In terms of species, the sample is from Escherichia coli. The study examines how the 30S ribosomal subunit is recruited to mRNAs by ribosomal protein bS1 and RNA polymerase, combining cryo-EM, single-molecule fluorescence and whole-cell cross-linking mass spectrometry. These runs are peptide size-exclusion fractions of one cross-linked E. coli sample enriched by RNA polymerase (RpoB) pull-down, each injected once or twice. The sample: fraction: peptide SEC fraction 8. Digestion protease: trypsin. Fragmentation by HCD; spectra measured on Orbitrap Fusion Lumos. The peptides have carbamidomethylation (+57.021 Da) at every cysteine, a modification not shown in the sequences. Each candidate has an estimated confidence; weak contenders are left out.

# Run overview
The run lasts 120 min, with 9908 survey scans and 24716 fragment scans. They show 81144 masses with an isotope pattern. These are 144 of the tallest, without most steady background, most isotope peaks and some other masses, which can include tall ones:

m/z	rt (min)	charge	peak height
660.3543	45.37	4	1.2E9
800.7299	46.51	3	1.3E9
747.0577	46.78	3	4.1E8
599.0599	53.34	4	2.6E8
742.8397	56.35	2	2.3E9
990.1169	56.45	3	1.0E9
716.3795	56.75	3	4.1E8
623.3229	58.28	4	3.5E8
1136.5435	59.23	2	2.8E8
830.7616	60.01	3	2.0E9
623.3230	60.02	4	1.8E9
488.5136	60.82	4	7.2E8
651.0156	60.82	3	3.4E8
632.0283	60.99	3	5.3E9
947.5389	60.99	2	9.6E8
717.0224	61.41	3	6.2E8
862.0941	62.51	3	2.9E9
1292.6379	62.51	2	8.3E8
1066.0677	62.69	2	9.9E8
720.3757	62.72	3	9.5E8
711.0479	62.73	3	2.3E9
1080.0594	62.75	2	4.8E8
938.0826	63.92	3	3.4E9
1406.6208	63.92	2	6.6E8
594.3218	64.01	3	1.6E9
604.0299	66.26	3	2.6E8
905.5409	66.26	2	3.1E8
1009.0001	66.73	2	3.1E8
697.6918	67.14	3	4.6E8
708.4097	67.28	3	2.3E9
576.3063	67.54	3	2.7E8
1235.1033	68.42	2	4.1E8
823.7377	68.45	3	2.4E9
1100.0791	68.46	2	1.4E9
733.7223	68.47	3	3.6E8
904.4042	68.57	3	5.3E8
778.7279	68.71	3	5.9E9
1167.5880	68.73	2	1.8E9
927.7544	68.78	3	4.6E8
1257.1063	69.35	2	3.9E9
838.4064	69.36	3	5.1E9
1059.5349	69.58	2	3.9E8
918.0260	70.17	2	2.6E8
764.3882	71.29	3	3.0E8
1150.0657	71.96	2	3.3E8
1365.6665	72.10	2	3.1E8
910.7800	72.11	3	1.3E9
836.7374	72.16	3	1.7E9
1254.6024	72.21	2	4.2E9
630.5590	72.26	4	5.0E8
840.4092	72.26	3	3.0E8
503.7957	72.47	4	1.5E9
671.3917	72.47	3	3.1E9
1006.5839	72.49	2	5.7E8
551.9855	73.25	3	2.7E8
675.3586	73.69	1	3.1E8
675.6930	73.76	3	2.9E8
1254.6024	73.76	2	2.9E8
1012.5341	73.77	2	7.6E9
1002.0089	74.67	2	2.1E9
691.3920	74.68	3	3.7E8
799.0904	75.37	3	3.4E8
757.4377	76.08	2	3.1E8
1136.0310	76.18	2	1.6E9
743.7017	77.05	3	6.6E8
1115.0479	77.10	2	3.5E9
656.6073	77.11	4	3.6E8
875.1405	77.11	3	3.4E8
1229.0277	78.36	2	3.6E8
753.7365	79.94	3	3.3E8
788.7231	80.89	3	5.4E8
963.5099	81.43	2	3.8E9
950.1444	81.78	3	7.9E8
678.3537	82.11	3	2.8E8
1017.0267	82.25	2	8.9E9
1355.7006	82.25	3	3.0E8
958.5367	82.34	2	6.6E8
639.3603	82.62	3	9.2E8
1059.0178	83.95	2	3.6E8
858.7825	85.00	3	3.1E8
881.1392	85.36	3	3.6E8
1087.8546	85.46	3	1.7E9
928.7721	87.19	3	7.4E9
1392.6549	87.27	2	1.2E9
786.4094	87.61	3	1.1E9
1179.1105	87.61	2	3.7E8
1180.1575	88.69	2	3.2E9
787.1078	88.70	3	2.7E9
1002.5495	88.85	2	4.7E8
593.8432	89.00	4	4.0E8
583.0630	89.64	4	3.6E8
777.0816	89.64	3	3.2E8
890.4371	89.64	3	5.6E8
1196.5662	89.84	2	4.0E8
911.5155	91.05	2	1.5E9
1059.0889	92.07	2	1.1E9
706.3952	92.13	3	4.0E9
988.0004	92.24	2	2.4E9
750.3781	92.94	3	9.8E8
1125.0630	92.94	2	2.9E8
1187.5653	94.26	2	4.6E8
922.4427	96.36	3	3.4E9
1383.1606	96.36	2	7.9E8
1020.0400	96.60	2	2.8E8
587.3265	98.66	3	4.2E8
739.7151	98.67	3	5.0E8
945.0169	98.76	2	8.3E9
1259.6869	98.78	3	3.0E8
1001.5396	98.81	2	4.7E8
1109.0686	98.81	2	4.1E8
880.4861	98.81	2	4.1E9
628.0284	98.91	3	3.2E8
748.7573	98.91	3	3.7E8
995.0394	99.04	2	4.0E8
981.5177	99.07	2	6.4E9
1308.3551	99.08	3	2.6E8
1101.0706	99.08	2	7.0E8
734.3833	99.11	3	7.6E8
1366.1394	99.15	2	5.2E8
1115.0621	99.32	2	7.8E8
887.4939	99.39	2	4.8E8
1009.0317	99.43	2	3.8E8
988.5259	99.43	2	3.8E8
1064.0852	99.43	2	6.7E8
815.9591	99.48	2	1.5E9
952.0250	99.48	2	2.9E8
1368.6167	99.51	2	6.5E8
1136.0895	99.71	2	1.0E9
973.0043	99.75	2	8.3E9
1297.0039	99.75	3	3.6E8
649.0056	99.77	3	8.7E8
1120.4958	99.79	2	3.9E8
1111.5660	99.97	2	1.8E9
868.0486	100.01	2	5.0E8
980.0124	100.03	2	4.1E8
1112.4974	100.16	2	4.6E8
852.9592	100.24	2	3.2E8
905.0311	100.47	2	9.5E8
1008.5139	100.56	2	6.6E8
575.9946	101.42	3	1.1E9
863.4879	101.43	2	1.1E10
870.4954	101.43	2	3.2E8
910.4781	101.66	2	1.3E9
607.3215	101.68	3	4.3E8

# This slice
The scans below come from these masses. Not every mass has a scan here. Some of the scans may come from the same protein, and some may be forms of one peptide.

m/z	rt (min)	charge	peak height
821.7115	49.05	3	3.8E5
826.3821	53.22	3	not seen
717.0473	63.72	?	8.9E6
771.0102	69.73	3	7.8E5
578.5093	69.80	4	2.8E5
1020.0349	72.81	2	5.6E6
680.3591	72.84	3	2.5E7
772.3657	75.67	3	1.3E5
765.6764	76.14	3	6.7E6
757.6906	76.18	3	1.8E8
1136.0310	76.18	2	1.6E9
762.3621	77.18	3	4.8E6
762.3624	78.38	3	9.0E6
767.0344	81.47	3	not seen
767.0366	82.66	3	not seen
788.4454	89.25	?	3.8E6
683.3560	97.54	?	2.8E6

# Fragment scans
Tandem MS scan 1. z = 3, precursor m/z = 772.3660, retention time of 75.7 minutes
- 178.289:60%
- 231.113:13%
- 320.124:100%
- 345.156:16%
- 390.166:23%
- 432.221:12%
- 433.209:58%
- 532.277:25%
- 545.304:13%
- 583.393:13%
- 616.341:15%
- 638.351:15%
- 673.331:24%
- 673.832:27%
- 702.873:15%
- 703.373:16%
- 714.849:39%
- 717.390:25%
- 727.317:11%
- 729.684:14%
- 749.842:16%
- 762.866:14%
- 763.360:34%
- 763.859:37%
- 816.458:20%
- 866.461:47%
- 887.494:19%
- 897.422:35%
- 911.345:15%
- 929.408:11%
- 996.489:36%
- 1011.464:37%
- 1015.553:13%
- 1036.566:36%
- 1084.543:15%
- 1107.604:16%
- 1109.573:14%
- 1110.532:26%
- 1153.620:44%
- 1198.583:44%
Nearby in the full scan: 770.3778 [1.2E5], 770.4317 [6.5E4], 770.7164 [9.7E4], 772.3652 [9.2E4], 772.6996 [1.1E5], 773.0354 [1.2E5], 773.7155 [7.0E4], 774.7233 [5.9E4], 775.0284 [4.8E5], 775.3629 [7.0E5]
Leading candidate: unassigned

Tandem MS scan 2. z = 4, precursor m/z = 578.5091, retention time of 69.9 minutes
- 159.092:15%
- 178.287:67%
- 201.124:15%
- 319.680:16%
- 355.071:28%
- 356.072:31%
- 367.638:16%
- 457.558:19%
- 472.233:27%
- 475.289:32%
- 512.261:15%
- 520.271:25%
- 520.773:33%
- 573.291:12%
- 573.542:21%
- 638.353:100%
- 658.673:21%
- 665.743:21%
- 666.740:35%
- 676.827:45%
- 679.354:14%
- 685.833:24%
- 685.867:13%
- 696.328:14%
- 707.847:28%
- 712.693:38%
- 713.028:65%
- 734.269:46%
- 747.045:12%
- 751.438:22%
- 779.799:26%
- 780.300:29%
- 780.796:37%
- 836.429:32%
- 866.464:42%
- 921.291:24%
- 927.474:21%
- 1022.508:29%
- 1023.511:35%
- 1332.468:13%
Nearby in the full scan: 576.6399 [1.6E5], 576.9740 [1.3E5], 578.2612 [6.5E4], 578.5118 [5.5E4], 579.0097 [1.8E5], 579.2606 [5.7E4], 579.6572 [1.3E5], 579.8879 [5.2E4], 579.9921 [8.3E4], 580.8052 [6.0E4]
Leading candidate: VNEDEM(+15.99)YPGEAGIDIYNLTK with an aluminium ion in place of three protons (+23.958 Da); the site is not settled
Confidence: 0.40
Peak labels: y5^2+ 319.680 | y4 475.289 | y5 638.353 | y13^2+ 707.847 | b6 734.269 | y6 751.438 | y7 866.464 | b12 1332.468

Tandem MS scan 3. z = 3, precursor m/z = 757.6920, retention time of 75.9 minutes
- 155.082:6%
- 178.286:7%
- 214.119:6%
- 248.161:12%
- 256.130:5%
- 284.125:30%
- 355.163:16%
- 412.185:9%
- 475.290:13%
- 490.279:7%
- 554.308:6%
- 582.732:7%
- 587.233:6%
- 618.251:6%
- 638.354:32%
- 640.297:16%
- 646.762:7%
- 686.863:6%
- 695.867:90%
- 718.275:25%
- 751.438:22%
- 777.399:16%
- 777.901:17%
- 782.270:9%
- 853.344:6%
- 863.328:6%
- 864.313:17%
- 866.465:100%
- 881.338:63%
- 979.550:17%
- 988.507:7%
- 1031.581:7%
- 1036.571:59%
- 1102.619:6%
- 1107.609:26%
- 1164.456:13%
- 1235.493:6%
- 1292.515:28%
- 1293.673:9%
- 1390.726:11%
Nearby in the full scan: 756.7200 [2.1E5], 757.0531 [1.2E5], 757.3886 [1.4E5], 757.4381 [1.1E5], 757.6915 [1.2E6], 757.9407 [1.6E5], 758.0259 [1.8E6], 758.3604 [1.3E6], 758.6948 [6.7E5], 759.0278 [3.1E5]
Leading candidate: VNEDEMYPGEAGIDIYNLTK
Confidence: 0.99
Peak labels: int PG 155.082 | b2 214.119 | y2 248.161 | int PGE 284.125 | int PGEA 355.163 | int PGEAG 412.185 | y4 475.290 | y8^2+ 490.279 | y10^2+ 554.308 | b5 587.233 | y5 638.354 | y13-H2O^2+ 686.863 | y13^2+ 695.867 | b6 718.275 | y6 751.438 | y14^2+ 777.399 | y14^2+ M+1 777.901 | a7 853.344 | b7-H2O 863.328 | b7-NH3 864.313 | y7 866.465 | b7 881.338 | y8 979.550 | y9 1036.571 | y10 1107.609 | b10 1164.456 | b11 1235.493 | b12 1292.515 | y12 1293.673 | y13 1390.726

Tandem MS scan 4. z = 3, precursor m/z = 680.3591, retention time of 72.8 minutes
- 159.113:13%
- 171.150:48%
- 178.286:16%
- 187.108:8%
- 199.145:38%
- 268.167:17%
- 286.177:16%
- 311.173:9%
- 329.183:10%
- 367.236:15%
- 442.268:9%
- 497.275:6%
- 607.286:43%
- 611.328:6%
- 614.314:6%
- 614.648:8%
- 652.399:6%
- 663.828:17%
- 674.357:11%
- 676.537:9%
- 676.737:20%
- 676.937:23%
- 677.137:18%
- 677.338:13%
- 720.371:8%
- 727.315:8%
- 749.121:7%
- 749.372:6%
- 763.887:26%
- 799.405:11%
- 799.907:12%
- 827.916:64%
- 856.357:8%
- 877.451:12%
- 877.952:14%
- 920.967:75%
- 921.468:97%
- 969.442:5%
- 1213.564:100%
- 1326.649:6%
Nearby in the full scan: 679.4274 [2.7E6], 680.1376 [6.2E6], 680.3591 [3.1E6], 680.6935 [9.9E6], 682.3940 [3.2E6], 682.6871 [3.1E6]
Leading candidate: VVSVGASLIPFLEHDDANR
Confidence: 0.99
Peak labels: int VS-CO 159.113 | a2 171.150 | int VS 187.108 | b2 199.145 | b3-H2O 268.167 | b3 286.177 | int GASL 329.183 | b4-H2O 367.236 | b5 442.268 | y10^2+ 607.286 | y17^3+ 614.314 | y17^3+ M+1 614.648 | y11^2+ 663.828 | parent-H2O^3+ 674.357 | y12^2+ 720.371 | y6 727.315 | y13^2+ 763.887 | y14^2+ 799.405 | y14^2+ M+1 799.907 | y15^2+ 827.916 | y7 856.357 | y16^2+ 877.451 | y16^2+ M+1 877.952 | y17^2+ 920.967 | y17^2+ M+1 921.468 | y8 969.442 | y10 1213.564 | y11 1326.649

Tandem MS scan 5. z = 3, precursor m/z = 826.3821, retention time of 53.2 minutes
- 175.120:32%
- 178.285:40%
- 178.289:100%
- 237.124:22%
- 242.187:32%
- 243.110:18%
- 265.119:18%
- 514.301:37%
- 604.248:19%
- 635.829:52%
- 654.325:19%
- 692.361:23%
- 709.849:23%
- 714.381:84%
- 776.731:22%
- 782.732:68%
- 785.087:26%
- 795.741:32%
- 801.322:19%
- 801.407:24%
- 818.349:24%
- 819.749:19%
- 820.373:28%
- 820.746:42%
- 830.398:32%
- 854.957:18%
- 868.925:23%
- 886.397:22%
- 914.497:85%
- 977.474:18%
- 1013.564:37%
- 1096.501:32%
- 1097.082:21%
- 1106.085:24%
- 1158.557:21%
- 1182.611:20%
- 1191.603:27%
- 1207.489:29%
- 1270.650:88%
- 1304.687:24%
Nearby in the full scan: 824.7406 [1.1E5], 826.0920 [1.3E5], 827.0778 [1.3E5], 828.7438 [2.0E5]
Leading candidate: SNQNTCINQM(+15.99)PCVSLGE(+14.02)PVE(+14.02)R
Confidence: 0.40
Peak labels: y1 175.120 | int NQ 243.110 | y4 514.301 | y11^2+ 635.829 | y6 714.381 | b7-NH3 801.322 | b7 818.349 | parent-H2O^3+ 820.373 | y14^2+ 830.398 | y8 914.497 | y9 1013.564 | b10 1207.489 | y11 1270.650

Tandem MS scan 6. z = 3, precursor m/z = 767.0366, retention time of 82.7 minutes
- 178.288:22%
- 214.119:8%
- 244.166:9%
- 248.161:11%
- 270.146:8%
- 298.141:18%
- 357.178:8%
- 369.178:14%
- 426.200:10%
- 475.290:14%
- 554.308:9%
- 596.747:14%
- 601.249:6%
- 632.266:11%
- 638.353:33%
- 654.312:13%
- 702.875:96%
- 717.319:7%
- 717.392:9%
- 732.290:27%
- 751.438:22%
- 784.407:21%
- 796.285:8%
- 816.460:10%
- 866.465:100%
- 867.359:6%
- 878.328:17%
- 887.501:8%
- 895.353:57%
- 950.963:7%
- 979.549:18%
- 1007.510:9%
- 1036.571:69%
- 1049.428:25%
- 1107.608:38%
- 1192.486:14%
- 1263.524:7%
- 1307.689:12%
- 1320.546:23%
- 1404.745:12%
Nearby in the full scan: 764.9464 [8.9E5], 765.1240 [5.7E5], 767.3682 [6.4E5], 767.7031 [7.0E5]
Against scan 3, this peptide measures about 28.03 Da heavier. Shared peaks include scan 3's y4, y5, y6, y7, y8, y9, y10 and y10^2+. Moved by the same mass: that scan's b10 to 1192.486, b11 to 1263.524, b12 to 1320.546.
Leading candidate: VNE(+14.02)DEMYPGE(+14.02)AGIDIYNLTK
Confidence: 0.80
Other possibilities: VNEDE(+14.02)MYPGE(+14.02)AGIDIYNLTK 0.05
Localization is not certain.
Peak labels (top candidate): b2 214.119 | y2 248.161 | int PGE(+14.02) 298.141 | b3 357.178 | int PGE(+14.02)A 369.178 | int PGE(+14.02)AG 426.200 | y4 475.290 | y10^2+ 554.308 | b5 601.249 | y5 638.353 | y13^2+ 702.875 | b6 732.290 | y6 751.438 | y14^2+ 784.407 | y7 866.465 | a7 867.359 | b7-NH3 878.328 | b7 895.353 | y8 979.549 | y9 1036.571 | b9 1049.428 | y10 1107.608 | b10 1192.486 | b11 1263.524 | y12 1307.689 | b12 1320.546 | y13 1404.745

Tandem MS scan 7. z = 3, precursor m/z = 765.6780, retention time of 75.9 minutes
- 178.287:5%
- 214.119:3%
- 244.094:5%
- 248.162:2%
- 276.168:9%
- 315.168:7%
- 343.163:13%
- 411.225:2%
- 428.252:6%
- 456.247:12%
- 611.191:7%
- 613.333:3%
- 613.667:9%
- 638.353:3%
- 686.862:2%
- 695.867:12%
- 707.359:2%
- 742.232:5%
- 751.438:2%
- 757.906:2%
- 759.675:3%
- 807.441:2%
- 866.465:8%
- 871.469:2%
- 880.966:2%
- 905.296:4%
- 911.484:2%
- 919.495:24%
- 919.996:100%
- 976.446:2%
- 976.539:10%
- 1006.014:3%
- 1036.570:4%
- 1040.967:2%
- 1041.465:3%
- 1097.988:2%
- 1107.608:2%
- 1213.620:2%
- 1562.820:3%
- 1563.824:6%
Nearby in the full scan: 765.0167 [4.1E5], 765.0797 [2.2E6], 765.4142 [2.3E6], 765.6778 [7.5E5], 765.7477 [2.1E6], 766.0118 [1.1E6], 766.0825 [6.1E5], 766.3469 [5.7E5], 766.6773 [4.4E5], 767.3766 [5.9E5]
Compared with scan 3, this peptide measures about 23.96 Da heavier. Recurring here: that scan's b2, y2, y5, y6, y7, y9, y10 and y13^2+. Shifted by that mass: that scan's b5 to 611.191, b6 to 742.232, b7 to 905.296.
Leading candidate: VNEDEMYPGEAGIDIYNLTK, carrying an aluminium ion in place of three protons (+23.958 Da) at an undetermined site
Confidence: 0.90
Peak labels: b2 214.119 | y2 248.162 | a3 315.168 | b3 343.163 | b5 611.191 | y5 638.353 | y13-H2O^2+ 686.862 | y13^2+ 695.867 | b6 742.232 | y6 751.438 | parent-H2O^3+ 759.675 | y7 866.465 | b7 905.296 | y9 1036.570 | y18^2+ 1041.465 | y10 1107.608

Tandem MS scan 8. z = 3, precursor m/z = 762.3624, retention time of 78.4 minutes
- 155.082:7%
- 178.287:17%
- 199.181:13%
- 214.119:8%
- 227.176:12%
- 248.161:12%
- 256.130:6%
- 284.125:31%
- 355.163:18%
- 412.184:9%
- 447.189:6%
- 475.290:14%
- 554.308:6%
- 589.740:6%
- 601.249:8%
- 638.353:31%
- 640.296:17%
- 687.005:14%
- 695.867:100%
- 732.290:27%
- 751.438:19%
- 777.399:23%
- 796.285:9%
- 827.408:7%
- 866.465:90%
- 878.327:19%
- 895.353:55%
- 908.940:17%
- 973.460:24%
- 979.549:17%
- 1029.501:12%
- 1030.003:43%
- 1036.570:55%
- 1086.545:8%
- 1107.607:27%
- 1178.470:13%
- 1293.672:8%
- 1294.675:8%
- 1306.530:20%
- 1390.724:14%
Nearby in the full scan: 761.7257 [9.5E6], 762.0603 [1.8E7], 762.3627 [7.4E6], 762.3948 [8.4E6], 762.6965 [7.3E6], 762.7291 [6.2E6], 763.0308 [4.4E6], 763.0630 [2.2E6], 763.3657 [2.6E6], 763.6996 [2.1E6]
Leading candidate: VNE(+14.02)DEMYPGEAGIDIYNLTK
Confidence: 0.35
Other possibilities: VNEDE(+14.02)MYPGEAGIDIYNLTK 0.35; VNED(+14.02)EMYPGEAGIDIYNLTK 0.15
Localization is not certain.
Peak labels (top candidate): int PG 155.082 | b2 214.119 | y2 248.161 | int PGE 284.125 | int PGEA 355.163 | int PGEAG 412.184 | int YPGE 447.189 | y4 475.290 | y10^2+ 554.308 | b5 601.249 | y5 638.353 | y13^2+ 695.867 | b6 732.290 | y6 751.438 | y14^2+ 777.399 | y7 866.465 | b7-NH3 878.327 | b7 895.353 | y8 979.549 | y9 1036.570 | y10 1107.607 | b10 1178.470 | y12 1293.672 | y12 M+1 1294.675 | b12 1306.530 | y13 1390.724

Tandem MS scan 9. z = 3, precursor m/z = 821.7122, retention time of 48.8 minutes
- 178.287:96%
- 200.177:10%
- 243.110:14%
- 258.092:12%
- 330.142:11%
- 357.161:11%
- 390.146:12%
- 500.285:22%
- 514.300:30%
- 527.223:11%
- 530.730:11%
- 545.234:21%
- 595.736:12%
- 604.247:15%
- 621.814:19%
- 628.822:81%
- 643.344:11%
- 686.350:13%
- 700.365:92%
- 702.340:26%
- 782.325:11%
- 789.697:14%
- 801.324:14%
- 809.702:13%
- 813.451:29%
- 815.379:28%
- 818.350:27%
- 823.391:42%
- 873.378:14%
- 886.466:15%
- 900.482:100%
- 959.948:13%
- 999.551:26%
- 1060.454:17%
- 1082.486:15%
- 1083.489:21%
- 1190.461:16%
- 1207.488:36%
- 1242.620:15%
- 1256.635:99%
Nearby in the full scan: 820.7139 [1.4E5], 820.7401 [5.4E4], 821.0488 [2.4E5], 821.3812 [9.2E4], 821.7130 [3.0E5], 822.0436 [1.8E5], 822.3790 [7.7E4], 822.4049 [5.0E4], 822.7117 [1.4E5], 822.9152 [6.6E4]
Leading candidate: SNQNTCINQM(+15.99)PCVSLGEPVE(+14.02)R
Confidence: 0.45
Other possibilities: SNQNTCINQM(+15.99)PCVSLGE(+14.02)PVER 0.40
Localization is not certain.
Peak labels (top candidate): int NQ 243.110 | int PC 258.092 | b3 330.142 | int PCV 357.161 | int NQM(+15.99) 390.146 | y4 514.300 | b5-H2O 527.223 | b5 545.234 | y11^2+ 628.822 | y5 643.344 | y6 700.365 | y12^2+ 702.340 | b7-NH3 801.324 | y7 813.451 | b7 818.350 | y14^2+ 823.391 | y8 900.482 | y16^2+ 959.948 | y9 999.551 | b9 1060.454 | b10-NH3 1190.461 | b10 1207.488 | y11 1256.635

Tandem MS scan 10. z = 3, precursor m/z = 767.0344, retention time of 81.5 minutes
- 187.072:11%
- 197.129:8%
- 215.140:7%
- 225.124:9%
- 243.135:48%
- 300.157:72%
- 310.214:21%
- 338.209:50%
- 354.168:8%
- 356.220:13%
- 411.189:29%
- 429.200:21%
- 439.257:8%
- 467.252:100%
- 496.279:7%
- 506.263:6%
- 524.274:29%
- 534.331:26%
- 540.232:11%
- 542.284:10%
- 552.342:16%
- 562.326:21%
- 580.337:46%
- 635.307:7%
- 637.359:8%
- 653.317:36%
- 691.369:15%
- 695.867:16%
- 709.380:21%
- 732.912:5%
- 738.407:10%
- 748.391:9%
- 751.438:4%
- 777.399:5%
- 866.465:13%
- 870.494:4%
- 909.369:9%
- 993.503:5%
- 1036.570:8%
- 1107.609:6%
Leading candidate: unidentified

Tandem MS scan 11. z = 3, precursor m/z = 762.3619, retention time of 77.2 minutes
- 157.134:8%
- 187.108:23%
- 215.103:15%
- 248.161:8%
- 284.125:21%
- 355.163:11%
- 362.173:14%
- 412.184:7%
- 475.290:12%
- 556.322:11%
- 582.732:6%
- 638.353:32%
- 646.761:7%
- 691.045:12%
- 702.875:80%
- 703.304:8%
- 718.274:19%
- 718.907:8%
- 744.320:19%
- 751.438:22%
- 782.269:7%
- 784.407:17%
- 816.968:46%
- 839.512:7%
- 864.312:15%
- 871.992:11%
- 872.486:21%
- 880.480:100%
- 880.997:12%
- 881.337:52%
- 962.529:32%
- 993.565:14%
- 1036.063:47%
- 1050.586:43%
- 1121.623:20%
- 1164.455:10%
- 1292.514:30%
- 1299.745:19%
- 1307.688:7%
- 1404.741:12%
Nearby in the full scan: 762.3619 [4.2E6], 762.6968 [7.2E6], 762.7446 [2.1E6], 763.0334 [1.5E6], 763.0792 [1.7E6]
Leading candidate: unknown

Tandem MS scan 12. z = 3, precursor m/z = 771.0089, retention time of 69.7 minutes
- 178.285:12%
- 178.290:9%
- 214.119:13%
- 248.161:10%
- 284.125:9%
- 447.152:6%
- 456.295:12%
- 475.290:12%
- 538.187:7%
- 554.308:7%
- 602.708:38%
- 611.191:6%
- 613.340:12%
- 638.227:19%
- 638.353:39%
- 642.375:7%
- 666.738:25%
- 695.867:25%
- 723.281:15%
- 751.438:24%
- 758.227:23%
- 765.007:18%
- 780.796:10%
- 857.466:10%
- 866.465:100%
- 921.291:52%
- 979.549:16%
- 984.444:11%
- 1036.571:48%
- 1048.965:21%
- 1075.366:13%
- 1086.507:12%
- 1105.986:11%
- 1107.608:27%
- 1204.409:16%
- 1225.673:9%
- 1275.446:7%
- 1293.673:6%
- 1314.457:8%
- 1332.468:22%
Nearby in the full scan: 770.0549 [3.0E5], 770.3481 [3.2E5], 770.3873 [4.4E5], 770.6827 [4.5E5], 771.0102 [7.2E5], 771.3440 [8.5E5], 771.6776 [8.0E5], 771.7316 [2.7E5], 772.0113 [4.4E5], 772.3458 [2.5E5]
Relative to scan 7, the neutral mass is about 15.99 Da heavier. The peaks in common include scan 7's b5, y2, y5, y6, y7, y9, y10 and y13^2+. Moved by the same mass: scan 7's b6 to 758.227, b7 to 921.291.
Leading candidate: VNEDEM(+15.99)YPGEAGIDIYNLTK and an aluminium ion in place of three protons (+23.958 Da), position not fixed by the fragments
Confidence: 0.90
Peak labels: b2 214.119 | y2 248.161 | int PGE 284.125 | y4 475.290 | y10^2+ 554.308 | b5 611.191 | y5 638.353 | y13^2+ 695.867 | y6 751.438 | b6 758.227 | parent-H2O^3+ 765.007 | y7 866.465 | b7 921.291 | y8 979.549 | y9 1036.571 | b9 1075.366 | y10 1107.608 | b10 1204.409 | b11 1275.446 | y12 1293.673 | b12-H2O 1314.457 | b12 1332.468

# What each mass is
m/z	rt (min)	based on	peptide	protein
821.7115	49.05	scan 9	SNQNTCINQM(+15.99)PCVSLGEPVE(+14.02)R (site uncertain)	rpoB
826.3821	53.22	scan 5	SNQNTCINQM(+15.99)PCVSLGE(+14.02)PVE(+14.02)R (only a guess)	rpoB, if the peptide is right
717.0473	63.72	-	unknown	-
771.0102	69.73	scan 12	VNEDEM(+15.99)YPGEAGIDIYNLTK, carrying an aluminium ion in place of three protons (+23.958 Da) at an undetermined site	rpoB
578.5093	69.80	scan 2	VNEDEM(+15.99)YPGEAGIDIYNLTK with an aluminium ion in place of three protons (+23.958 Da) (unlocalised) (only a guess)	rpoB, if the peptide is right
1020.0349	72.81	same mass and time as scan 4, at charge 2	VVSVGASLIPFLEHDDANR	rpoB
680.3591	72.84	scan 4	VVSVGASLIPFLEHDDANR	rpoB
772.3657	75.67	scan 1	unknown	-
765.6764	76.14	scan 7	VNEDEMYPGEAGIDIYNLTK and an aluminium ion in place of three protons (+23.958 Da), position not fixed by the fragments	rpoB
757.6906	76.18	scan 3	VNEDEMYPGEAGIDIYNLTK	rpoB
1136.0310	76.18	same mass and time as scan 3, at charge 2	VNEDEMYPGEAGIDIYNLTK	rpoB
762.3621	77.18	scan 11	unknown	-
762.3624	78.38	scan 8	VNE(+14.02)DEMYPGEAGIDIYNLTK (site uncertain)	rpoB
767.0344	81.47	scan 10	unknown	-
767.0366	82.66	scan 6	VNE(+14.02)DEMYPGE(+14.02)AGIDIYNLTK (site uncertain)	rpoB
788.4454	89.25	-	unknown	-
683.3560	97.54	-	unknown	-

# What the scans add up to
- Scans 3, 4, 6, 7, 8, 9 and 12: 3 peptides of DNA-directed RNA polymerase subunit beta (rpoB, P0A8V4). These scans cover residues 660-678, 736-755 and 759-779 of its 1342 residues. Scans 2 and 5 may belong here too.